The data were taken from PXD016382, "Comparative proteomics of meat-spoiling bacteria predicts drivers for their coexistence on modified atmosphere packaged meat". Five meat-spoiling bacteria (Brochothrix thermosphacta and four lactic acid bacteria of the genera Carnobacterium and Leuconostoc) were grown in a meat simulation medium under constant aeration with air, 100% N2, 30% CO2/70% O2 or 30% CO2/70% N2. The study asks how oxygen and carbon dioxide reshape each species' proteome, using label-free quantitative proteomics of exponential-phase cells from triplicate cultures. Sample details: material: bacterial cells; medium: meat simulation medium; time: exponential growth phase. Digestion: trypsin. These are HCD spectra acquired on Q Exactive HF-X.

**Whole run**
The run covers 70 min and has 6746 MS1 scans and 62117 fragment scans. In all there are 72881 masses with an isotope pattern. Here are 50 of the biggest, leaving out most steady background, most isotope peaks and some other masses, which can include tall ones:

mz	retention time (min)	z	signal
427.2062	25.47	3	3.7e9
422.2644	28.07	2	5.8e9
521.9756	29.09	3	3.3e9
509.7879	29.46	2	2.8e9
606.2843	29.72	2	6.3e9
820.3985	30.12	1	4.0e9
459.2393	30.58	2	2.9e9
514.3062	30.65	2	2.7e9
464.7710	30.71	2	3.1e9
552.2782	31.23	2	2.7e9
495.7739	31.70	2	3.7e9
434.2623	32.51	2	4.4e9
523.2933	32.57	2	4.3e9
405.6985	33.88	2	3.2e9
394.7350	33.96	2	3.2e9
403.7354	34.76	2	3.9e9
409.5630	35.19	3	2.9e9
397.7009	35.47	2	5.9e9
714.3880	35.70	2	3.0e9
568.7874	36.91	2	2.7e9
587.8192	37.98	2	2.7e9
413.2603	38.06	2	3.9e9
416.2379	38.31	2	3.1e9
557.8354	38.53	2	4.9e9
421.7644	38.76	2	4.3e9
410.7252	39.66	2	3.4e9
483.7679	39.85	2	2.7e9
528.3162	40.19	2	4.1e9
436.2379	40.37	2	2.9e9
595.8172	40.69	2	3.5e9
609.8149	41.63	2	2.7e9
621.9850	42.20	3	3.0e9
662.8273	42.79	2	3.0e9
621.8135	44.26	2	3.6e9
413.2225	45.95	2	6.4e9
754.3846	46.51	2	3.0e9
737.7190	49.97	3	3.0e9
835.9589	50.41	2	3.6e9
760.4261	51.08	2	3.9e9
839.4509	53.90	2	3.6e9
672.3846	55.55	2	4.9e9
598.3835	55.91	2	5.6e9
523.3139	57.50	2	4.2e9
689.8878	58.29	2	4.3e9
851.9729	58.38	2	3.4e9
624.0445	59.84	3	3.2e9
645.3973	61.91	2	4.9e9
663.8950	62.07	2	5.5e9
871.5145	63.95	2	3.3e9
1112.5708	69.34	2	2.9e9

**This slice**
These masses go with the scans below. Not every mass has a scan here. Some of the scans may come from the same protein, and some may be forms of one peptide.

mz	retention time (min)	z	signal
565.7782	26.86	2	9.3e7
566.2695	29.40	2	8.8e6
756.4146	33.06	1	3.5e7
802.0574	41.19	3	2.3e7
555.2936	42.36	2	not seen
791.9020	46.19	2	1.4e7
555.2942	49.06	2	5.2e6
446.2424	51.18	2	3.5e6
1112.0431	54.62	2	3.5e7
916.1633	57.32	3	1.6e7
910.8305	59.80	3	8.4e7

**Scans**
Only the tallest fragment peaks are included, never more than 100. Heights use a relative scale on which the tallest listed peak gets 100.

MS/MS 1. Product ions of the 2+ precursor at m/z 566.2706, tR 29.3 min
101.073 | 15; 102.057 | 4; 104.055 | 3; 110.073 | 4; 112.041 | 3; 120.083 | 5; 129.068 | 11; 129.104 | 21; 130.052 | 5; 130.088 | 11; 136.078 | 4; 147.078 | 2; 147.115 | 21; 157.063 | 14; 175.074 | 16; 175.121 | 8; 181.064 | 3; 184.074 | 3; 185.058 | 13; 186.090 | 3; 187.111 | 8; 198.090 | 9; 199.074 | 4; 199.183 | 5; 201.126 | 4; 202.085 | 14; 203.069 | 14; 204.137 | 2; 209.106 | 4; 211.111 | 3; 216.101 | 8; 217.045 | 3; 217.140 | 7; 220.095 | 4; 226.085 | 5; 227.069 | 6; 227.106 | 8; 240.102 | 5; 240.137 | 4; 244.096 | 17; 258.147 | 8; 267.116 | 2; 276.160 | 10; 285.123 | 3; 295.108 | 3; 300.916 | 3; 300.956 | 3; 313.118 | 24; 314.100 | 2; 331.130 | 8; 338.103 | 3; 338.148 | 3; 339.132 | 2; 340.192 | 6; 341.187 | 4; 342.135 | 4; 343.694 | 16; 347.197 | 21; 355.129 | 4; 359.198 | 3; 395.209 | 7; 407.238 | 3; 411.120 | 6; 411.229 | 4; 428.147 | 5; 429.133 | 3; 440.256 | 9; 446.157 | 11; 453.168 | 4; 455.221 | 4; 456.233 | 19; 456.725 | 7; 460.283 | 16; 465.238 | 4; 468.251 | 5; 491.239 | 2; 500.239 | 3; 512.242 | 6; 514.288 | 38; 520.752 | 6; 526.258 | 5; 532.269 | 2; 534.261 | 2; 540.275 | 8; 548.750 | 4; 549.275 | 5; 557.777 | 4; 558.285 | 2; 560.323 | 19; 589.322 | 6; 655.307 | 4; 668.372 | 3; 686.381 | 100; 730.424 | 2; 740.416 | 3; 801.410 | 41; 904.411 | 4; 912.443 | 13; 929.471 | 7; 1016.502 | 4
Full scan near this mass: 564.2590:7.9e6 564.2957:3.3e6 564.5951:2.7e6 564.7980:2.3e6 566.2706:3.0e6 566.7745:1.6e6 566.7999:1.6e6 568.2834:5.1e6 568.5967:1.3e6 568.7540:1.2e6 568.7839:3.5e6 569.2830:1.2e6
Match: N[Deamidated]SQDPELAEK - confident, 99%
Fragment ions: 147.115 y1, 276.160 y2, 347.197 y3, 460.283 y4, 589.322 y5, 686.381 y6, 343.694 y6(2+), 801.410 y7, 929.471 y8, 465.238 y8(2+), 1016.502 y9, 203.069 b2, 331.130 b3, 446.157 b4, 129.104 y1-H2O, 130.088 y1-NH3, 258.147 y2-H2O, 668.372 y6-H2O, 912.443 y8-NH3, 456.233 y8-H2O(2+), 456.725 y8-NH3(2+), 500.239 y9-NH3(2+), 185.058 b2-H2O, 313.118 b3-H2O, 314.100 b3-NH3, 428.147 b4-H2O, 429.133 b4-NH3, 175.074 a2, 198.090 internal SQ-H2O, 216.101 internal SQ, 227.106 internal PE, 244.096 internal QD, 340.192 internal PEL, 342.135 internal DPE, 411.229 internal PELA, 455.221 internal DPEL, 540.275 internal PELAE, 101.073 Imm-Q, 102.057 Imm-E

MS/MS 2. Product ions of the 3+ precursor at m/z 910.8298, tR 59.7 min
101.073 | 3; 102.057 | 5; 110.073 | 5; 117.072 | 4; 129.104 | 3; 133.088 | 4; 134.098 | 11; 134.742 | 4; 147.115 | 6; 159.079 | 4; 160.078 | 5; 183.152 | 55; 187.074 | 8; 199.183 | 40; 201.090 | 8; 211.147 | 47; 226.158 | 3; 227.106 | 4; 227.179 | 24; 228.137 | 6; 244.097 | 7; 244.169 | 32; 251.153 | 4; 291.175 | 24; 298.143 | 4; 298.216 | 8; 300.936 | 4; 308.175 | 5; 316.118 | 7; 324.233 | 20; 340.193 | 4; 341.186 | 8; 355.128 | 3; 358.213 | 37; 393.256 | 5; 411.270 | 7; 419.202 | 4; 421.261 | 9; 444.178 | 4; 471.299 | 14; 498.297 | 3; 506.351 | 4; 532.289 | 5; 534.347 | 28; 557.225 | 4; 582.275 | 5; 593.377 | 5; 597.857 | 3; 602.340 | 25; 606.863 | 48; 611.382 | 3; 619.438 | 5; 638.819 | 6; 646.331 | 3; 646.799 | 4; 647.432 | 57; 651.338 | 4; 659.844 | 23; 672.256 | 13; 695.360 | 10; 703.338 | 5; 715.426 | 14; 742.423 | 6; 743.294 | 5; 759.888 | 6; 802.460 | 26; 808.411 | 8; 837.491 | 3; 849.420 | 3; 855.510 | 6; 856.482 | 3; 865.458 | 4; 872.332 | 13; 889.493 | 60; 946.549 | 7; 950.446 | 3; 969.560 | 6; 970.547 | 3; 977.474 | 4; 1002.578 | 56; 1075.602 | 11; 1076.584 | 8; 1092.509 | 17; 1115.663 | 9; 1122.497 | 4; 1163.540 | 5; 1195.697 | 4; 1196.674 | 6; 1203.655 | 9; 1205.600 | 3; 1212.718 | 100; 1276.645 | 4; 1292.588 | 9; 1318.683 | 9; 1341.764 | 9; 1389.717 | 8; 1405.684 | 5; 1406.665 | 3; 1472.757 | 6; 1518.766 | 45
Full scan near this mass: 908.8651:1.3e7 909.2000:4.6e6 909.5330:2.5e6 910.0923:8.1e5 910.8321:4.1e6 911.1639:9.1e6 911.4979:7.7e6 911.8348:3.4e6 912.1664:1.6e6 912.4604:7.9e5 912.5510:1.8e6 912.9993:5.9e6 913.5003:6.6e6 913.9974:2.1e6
Match: IIAVHIPSDEQDAEPILSSIMINPK - confident, 99%
Fragment ions: 147.115 y1, 244.169 y2, 358.213 y3, 471.299 y4, 602.340 y5, 715.426 y6, 802.460 y7, 889.493 y8, 1002.578 y9, 1115.663 y10, 1212.718 y11, 606.863 y11(2+), 1341.764 y12, 227.179 b2, 298.216 b3, 534.347 b5, 647.432 b6, 946.549 b9, 1075.602 b10, 1203.655 b11, 1318.683 b12, 659.844 b12(2+), 1389.717 b13, 695.360 b13(2+), 1518.766 b14, 759.888 b14(2+), 808.411 b15(2+), 129.104 y1-H2O, 226.158 y2-H2O, 341.186 y3-NH3, 1195.697 y11-NH3, 597.857 y11-H2O(2+), 199.183 a2, 506.351 a5, 619.438 a6, 159.079 internal DA-CO, 183.152 internal IP-CO, 187.074 internal DA, 201.090 internal AE, 211.147 internal IP, 227.106 internal EP, 228.137 internal IN, 244.097 internal QD, 251.153 internal HI, 298.143 internal AEP, 308.175 internal AVH, 316.118 internal DAE, 324.233 internal PIL, 340.193 internal EPI, 419.202 internal SSIM, 421.261 internal IAVH, 444.178 internal EQDA, 498.297 internal PILSS, 557.225 internal PSDEQ, 611.382 internal PILSSI, 672.256 internal PSDEQD, 101.073 Imm-Q, 102.057 Imm-E, 110.073 Imm-H

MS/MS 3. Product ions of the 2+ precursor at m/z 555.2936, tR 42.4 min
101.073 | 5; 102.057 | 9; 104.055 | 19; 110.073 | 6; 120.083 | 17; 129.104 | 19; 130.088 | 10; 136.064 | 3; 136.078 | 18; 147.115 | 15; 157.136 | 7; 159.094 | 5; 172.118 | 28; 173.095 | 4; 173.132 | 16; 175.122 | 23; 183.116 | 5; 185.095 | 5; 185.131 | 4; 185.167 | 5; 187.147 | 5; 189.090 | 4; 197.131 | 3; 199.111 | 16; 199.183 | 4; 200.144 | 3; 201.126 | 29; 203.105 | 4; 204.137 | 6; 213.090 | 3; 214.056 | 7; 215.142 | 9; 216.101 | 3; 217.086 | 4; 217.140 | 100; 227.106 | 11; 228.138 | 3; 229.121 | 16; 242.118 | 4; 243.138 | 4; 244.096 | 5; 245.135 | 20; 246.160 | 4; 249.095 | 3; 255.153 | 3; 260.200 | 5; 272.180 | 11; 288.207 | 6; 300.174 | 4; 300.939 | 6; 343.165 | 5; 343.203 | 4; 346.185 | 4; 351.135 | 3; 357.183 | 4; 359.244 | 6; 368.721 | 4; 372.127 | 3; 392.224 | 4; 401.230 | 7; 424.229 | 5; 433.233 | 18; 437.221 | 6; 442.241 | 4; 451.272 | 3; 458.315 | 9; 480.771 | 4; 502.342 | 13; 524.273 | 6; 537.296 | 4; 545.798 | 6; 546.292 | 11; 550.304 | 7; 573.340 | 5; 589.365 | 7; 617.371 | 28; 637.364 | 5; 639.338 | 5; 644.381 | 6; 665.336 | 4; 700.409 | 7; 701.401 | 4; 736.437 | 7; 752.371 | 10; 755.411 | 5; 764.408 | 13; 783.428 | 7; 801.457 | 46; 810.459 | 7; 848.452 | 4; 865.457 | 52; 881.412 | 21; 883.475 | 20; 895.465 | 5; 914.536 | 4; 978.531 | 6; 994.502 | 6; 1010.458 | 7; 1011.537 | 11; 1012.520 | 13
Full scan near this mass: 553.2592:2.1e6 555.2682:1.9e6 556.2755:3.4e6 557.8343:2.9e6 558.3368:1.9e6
Match: MITM[Oxidation]DTIIR - confident, 99%
Fragment ions: 175.122 y1, 288.207 y2, 502.342 y4, 617.371 y5, 764.408 y6, 865.457 y7, 433.233 y7(2+), 245.135 b2, 346.185 b3, 700.409 y6-CH4SO, 801.457 y7-CH4SO, 401.230 y7-CH4SO(2+), 424.229 y7-H2O(2+), 480.771 y8-H2O(2+), 217.140 a2, 546.292 parent-H2O(2+), 104.055 Imm-M
Likely interfering peptide: VEESDLFDR, 2+, precursor 555.27. Ions: 229.121 b2, 437.221 y3, 550.304 y4, 665.336 y5, 752.371 y6, 881.412 y7, 1010.458 y8

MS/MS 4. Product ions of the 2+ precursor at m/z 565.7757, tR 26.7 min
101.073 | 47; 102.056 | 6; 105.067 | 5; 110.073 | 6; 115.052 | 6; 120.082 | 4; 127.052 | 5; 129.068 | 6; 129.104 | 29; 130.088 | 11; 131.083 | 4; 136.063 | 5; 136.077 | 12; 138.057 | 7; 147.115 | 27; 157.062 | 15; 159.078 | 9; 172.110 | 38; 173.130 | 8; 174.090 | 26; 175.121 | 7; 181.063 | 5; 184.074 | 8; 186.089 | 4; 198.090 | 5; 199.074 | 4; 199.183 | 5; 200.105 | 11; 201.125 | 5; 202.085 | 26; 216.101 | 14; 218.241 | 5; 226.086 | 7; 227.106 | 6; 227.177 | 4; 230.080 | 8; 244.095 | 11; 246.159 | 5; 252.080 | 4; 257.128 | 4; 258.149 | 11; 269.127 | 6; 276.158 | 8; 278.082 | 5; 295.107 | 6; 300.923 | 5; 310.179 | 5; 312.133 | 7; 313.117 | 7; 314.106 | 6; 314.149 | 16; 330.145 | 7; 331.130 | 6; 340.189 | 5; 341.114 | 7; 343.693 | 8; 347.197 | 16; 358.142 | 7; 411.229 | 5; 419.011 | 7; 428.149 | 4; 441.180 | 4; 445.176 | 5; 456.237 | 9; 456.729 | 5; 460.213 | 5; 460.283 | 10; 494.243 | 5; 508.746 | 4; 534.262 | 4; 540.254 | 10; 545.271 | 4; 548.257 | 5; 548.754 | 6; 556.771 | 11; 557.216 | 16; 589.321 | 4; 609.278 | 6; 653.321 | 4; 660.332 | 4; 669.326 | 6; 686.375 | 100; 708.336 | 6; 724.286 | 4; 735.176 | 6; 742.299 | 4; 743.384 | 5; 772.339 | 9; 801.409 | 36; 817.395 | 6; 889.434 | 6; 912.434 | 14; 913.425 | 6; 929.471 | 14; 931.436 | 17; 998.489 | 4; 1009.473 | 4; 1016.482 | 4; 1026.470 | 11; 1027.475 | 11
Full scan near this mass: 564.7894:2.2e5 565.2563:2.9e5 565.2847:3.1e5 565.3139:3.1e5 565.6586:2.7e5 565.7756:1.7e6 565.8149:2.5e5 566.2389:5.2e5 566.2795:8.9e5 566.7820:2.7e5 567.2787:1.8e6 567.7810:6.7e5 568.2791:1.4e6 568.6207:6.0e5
Relative to scan 1, the neutral mass is about 0.99 Da lighter. The peaks in common include that scan's y2, y3, y4, y5, y6, y6(2+), y7 and y8. Shifted by that mass: scan 1's b2 to 202.085, b3 to 330.145, b4 to 445.176.
Match: NSQDPELAEK - confident, 99%
Fragment ions: 147.115 y1, 276.158 y2, 347.197 y3, 460.283 y4, 589.321 y5, 686.375 y6, 343.693 y6(2+), 801.409 y7, 929.471 y8, 508.746 y9(2+), 202.085 b2, 330.145 b3, 445.176 b4, 129.104 y1-H2O, 130.088 y1-NH3, 258.149 y2-H2O, 912.434 y8-NH3, 456.237 y8-H2O(2+), 456.729 y8-NH3(2+), 998.489 y9-H2O, 184.074 b2-H2O, 312.133 b3-H2O, 313.117 b3-NH3, 428.149 b4-NH3, 174.090 a2, 556.771 parent-H2O(2+), 331.130 internal SQD, 340.189 internal PEL, 411.229 internal PELA, 101.073 Imm-Q, 102.056 Imm-E

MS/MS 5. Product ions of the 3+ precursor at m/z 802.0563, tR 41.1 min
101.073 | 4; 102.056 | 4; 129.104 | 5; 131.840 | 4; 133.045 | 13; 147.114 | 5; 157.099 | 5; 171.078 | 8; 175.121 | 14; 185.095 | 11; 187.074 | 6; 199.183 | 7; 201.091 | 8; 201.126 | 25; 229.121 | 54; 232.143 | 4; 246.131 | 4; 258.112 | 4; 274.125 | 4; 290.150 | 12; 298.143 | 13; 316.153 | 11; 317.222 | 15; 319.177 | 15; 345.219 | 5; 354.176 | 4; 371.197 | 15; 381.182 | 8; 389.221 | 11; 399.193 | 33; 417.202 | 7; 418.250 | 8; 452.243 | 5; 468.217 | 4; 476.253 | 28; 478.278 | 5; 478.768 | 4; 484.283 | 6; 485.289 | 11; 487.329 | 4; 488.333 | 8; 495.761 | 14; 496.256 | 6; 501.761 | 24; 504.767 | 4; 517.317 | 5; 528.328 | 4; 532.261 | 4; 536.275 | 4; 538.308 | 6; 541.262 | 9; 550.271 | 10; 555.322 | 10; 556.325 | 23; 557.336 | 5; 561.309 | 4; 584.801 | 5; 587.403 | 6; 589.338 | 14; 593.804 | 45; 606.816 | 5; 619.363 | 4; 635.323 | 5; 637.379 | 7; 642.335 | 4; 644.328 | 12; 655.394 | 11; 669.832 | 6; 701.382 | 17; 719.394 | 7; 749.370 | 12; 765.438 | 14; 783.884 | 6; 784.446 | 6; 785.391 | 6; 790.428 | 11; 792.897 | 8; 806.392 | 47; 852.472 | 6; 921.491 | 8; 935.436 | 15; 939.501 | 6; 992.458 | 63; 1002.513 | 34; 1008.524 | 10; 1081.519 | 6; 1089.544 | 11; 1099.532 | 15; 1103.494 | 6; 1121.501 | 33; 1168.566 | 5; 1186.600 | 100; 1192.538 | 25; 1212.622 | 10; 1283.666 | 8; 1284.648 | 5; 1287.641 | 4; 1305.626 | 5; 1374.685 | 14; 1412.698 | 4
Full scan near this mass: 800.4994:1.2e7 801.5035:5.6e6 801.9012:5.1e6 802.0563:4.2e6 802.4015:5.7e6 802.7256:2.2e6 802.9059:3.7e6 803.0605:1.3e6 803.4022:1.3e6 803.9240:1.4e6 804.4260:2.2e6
Match: IISHSVQSSC[Carbamidomethyl]LAEGEGC[Carbamidomethyl]LSVDR - confident, 99%
Fragment ions: 175.121 y1, 290.150 y2, 389.221 y3, 476.253 y4, 589.338 y5, 749.370 y6, 806.392 y7, 935.436 y8, 468.217 y8(2+), 992.458 y9, 1121.501 y10, 1192.538 y11, 1305.626 y12, 538.308 b5, 637.379 b6, 765.438 b7, 852.472 b8, 939.501 b9, 1099.532 b10, 550.271 b10(2+), 1212.622 b11, 606.816 b11(2+), 1283.666 b12, 642.335 b12(2+), 1412.698 b13, 1103.494 y10-H2O, 619.363 b6-H2O, 921.491 b9-H2O, 1081.519 b10-H2O, 541.262 b10-H2O(2+), 199.183 a2, 258.112 internal AEG, 371.197 internal LAEG, 101.073 Imm-Q, 102.056 Imm-E, 133.045 Imm-C(cam)

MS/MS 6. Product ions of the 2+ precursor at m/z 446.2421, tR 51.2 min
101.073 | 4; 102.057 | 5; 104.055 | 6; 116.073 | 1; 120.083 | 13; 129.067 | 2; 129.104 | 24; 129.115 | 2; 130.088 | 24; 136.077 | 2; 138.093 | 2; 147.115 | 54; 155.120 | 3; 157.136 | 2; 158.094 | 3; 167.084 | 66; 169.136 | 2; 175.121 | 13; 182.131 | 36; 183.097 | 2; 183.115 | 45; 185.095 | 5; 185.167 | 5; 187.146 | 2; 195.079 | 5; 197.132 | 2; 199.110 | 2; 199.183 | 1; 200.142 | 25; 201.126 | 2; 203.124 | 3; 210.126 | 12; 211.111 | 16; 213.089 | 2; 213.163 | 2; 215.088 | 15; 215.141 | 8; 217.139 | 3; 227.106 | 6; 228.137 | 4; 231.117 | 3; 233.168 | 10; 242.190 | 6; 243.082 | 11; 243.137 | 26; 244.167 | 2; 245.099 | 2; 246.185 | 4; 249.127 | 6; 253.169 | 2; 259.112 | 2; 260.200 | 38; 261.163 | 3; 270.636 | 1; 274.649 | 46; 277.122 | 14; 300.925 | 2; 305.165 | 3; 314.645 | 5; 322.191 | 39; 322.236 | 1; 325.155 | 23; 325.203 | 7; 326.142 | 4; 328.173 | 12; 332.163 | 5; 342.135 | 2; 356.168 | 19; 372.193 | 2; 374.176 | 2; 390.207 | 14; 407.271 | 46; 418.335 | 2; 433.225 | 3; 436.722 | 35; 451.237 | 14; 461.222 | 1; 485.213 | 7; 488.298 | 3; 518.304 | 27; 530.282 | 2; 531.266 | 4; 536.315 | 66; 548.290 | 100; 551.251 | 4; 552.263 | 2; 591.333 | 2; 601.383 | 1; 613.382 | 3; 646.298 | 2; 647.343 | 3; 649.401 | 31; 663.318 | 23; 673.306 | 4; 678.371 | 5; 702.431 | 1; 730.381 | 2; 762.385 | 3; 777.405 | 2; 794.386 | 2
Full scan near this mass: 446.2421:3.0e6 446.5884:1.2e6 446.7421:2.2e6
Match: [Glu->pyro-Glu]-EMIEFLK - leaning, 70%
Fragment ions: 147.115 y1, 260.200 y2, 407.271 y3, 536.315 y4, 649.401 y5, 325.203 y5(2+), 243.082 b2, 356.168 b3, 485.213 b4, 129.104 y1-H2O, 130.088 y1-NH3, 242.190 y2-H2O, 518.304 y4-H2O, 215.088 a2, 328.173 a3, 374.176 internal MIE, 390.207 internal IEF, 102.057 Imm-E, 104.055 Imm-M, 120.083 Imm-F

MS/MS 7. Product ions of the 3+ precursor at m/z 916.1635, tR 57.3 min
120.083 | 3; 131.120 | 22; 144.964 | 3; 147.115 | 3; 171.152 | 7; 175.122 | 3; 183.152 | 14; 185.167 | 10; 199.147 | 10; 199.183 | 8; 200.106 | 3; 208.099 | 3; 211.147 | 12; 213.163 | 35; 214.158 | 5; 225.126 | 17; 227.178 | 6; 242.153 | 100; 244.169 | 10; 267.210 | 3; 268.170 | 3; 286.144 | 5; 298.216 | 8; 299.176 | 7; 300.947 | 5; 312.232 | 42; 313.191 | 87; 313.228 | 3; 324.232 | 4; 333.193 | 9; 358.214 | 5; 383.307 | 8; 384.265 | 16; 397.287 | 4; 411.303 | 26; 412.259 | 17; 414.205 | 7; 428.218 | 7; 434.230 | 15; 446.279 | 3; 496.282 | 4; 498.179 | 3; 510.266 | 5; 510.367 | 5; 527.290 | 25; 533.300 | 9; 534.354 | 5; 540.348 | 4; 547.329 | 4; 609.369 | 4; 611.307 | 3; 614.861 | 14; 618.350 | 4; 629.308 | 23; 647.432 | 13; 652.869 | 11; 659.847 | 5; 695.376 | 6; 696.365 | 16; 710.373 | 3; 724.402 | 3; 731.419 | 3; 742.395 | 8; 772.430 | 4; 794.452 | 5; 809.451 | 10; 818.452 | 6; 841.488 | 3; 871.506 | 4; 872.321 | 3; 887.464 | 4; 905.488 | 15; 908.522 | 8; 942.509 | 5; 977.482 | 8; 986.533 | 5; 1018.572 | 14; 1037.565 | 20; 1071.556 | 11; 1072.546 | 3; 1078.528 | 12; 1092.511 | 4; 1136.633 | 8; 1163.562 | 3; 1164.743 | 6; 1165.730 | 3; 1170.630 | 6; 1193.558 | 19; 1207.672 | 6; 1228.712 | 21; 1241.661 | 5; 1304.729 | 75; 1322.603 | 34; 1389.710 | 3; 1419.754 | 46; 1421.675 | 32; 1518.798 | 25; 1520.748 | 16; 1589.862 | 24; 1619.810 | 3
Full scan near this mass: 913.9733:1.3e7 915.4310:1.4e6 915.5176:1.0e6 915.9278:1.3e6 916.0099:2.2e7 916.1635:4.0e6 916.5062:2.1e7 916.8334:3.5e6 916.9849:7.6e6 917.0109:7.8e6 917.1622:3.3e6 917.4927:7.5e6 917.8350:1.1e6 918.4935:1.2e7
Compared with scan 2, the neutral mass is about 16.00 Da heavier. Recurring here: scan 2's b2, b3, b6, b12(2+), b13, y1, y2 and y3. Moved by the same mass: that scan's y6 to 731.419, y7 to 818.452, y8 to 905.488, y9 to 1018.572, y11 to 1228.712.
Match: IIAVHIPSDEQDAEPILSSIM[Oxidation]INPK - fairly confident, 90%
Fragment ions: 147.115 y1, 244.169 y2, 358.214 y3, 731.419 y6, 818.452 y7, 905.488 y8, 1018.572 y9, 1228.712 y11, 614.861 y11(2+), 227.178 b2, 298.216 b3, 397.287 b4, 647.432 b6, 659.847 b12(2+), 1389.710 b13, 841.488 y8-CH4SO, 199.183 a2
Likely interfering peptide: LQAVDPAVEVLYVGTEK, 2+, precursor 916.01. Ions: 242.153 b2, 313.191 b3, 412.259 b4, 434.230 y4, 527.290 b5, 533.300 y5, 695.376 b7, 696.365 y6, 794.452 b8, 809.451 y7, 908.522 y8, 1037.565 y9, 1136.633 y10, 1207.672 y11, 1304.729 y12, 1419.754 y13, 1589.862 y15

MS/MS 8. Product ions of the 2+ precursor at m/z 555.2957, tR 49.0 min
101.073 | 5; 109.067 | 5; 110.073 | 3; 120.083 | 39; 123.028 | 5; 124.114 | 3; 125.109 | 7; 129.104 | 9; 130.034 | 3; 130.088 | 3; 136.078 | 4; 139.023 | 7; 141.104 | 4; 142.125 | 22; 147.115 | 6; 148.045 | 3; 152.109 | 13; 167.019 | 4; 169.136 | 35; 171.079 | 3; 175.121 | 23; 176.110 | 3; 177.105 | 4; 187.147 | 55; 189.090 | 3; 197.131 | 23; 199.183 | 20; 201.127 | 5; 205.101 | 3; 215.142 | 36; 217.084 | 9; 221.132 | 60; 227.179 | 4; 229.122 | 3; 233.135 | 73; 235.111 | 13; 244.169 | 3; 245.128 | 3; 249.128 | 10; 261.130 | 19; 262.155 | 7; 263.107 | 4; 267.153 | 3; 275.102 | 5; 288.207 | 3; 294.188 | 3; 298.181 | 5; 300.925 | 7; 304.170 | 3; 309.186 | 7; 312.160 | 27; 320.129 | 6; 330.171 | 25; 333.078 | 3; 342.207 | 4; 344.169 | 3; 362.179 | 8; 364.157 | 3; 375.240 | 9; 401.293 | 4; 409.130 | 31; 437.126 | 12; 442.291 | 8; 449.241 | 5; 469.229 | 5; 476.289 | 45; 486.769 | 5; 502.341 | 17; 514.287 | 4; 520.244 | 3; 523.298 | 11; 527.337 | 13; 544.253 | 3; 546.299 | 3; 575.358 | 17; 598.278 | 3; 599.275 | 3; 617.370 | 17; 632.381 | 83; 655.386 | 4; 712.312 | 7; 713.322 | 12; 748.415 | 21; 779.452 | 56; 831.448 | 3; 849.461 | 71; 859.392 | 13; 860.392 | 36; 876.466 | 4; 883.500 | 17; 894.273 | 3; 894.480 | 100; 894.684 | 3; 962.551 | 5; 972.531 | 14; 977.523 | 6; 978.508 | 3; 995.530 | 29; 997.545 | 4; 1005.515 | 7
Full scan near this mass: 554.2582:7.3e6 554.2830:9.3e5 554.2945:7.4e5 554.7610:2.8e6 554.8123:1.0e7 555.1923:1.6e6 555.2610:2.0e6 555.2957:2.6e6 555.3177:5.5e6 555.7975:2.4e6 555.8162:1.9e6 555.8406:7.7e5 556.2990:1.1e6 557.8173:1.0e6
The same precursor as scan 3, but 7 min later. A modification may sit on another residue here, which would move the fragments between the two sites. The peaks in common include that scan's y1, y2, y4 and y5.
Match: M[Oxidation]ITMDTIIR - confident, 99%
Fragment ions: 175.121 y1, 288.207 y2, 401.293 y3, 502.341 y4, 617.370 y5, 309.186 y5(2+), 748.415 y6, 849.461 y7, 962.551 y8, 261.130 b2, 362.179 b3, 831.448 y7-H2O, 197.131 b2-CH4SO, 298.181 b3-CH4SO, 344.169 b3-H2O, 544.253 b5-CH4SO, 233.135 a2, 523.298 parent-CH4SO(2+)
Likely interfering peptide: LTDFGVTLSR, 2+, precursor 554.81. Ions: 215.142 b2, 262.155 y2, 330.171 b3, 375.240 y3, 476.289 y4, 575.358 y5, 632.381 y6, 779.452 y7, 894.480 y8, 995.530 y9

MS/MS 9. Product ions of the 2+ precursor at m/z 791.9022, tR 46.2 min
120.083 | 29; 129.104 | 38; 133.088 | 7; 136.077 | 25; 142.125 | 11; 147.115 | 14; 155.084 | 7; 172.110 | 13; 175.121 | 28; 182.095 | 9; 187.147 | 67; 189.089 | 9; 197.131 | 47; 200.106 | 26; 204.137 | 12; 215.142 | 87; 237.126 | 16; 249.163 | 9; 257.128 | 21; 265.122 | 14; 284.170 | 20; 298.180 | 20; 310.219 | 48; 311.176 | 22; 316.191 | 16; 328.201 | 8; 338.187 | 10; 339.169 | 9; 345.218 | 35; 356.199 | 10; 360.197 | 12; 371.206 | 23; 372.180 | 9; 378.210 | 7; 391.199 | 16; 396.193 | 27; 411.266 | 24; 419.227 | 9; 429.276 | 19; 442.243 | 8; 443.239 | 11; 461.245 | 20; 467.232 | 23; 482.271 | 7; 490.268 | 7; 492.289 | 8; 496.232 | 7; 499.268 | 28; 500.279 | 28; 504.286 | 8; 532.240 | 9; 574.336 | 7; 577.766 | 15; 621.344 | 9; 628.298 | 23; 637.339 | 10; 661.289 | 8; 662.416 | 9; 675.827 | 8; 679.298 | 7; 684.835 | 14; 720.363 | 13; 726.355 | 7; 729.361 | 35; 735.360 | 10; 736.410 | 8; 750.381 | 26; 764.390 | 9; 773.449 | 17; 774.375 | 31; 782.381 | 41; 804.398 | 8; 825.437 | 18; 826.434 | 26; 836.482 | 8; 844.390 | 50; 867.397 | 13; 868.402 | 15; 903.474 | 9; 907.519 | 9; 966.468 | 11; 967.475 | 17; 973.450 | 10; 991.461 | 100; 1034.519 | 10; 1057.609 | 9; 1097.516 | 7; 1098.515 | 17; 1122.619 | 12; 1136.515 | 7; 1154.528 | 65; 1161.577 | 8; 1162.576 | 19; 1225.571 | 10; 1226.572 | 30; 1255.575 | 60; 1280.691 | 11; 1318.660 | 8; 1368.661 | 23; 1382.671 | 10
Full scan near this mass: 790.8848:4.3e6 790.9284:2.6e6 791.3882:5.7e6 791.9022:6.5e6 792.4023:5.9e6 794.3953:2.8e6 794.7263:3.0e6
Match: ITLTYFDTEGASHK - confident, 99%
Fragment ions: 147.115 y1, 371.206 y3, 442.243 y4, 499.268 y5, 729.361 y7, 844.390 y8, 991.461 y9, 496.232 y9(2+), 1154.528 y10, 577.766 y10(2+), 1255.575 y11, 1368.661 y12, 684.835 y12(2+), 735.360 y13(2+), 215.142 b2, 429.276 b4, 129.104 y1-H2O, 973.450 y9-H2O, 1136.515 y10-H2O, 675.827 y12-H2O(2+), 726.355 y13-H2O(2+), 197.131 b2-H2O, 310.219 b3-H2O, 411.266 b4-H2O, 574.336 b5-H2O, 187.147 a2, 237.126 internal TY-CO, 265.122 internal TY, 298.180 internal TLT-H2O, 316.191 internal TLT, 360.197 internal LTY-H2O, 378.210 internal LTY, 120.083 Imm-F, 136.077 Imm-Y
Likely interfering peptide: QAGVGAMVM[Oxidation]SEISER, 2+, precursor 790.88. Ions: 175.121 y1, 200.106 b2, 257.128 b3, 356.199 b4, 391.199 y3, 504.286 y4, 720.363 y6, 867.397 y7, 966.468 y8, 1097.516 y9, 1225.571 y11

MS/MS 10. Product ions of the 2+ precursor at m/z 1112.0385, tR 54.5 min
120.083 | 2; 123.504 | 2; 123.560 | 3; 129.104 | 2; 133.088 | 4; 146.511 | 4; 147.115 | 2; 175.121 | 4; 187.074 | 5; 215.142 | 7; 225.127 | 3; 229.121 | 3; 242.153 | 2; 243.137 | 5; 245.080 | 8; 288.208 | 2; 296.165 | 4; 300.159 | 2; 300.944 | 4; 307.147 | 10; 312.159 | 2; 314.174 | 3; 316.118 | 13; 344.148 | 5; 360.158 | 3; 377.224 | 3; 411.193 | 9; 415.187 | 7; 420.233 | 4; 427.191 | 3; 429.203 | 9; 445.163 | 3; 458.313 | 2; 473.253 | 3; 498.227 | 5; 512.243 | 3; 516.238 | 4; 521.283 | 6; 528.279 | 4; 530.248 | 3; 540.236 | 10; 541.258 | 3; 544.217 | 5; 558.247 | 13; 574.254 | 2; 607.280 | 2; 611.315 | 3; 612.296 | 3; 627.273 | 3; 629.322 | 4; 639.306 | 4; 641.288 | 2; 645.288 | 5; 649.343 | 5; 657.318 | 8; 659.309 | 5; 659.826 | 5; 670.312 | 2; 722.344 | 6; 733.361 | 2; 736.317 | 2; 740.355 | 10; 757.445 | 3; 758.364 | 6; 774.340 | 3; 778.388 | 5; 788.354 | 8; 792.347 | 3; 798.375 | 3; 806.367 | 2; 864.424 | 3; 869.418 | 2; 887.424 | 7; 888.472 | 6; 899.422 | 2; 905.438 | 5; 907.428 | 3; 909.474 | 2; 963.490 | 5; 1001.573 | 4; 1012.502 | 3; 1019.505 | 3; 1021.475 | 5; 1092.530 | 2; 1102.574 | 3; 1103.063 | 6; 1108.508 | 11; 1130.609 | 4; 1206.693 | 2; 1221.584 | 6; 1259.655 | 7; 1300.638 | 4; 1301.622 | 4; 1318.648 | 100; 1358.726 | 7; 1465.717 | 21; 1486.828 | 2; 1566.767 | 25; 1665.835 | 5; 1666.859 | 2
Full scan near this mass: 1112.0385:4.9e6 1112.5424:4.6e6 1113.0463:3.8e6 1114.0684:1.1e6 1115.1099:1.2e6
Match: EIADEVTFPLSNEEQTLC[Carbamidomethyl]K - confident, 99%
Fragment ions: 147.115 y1, 307.147 y2, 420.233 y3, 521.283 y4, 649.343 y5, 778.388 y6, 907.428 y7, 1021.475 y8, 1108.508 y9, 1221.584 y10, 1318.648 y11, 659.826 y11(2+), 1465.717 y12, 733.361 y12(2+), 1566.767 y13, 1665.835 y14, 243.137 b2, 314.174 b3, 429.203 b4, 558.247 b5, 657.318 b6, 758.364 b7, 905.438 b8, 129.104 y1-H2O, 1300.638 y11-H2O, 1301.622 y11-NH3, 225.127 b2-H2O, 296.165 b3-H2O, 411.193 b4-H2O, 540.236 b5-H2O, 639.306 b6-H2O, 740.355 b7-H2O, 887.424 b8-H2O, 215.142 a2, 629.322 a6, 187.074 internal AD, 229.121 internal EV, 245.080 internal DE, 300.159 internal IAD, 316.118 internal ADE, 344.148 internal DEV, 415.187 internal ADEV, 670.312 internal PLSNEE, 120.083 Imm-F

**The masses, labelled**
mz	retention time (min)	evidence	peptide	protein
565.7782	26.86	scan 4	NSQDPELAEK	def
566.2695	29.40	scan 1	N[Deamidated]SQDPELAEK	def
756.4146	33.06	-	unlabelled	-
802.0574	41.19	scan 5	IISHSVQSSC[Carbamidomethyl]LAEGEGC[Carbamidomethyl]LSVDR	def
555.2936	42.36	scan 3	MITM[Oxidation]DTIIR	def
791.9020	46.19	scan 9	ITLTYFDTEGASHK	def
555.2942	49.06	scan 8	M[Oxidation]ITMDTIIR	def
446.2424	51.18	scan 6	[Glu->pyro-Glu]-EMIEFLK (uncertain)	def, if the peptide is right
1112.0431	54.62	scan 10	EIADEVTFPLSNEEQTLC[Carbamidomethyl]K	def
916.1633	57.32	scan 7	IIAVHIPSDEQDAEPILSSIM[Oxidation]INPK	def
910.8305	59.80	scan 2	IIAVHIPSDEQDAEPILSSIMINPK	def

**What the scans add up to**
- Scans 1, 2, 3, 4, 5, 7, 8, 9 and 10: 6 peptides of Peptide deformylase (def, A0A7Z8CXL8). These scans cover residues 1-9, 17-35, 43-52, 72-118 and 130-143 of its 186 residues. Scan 6 may belong here too.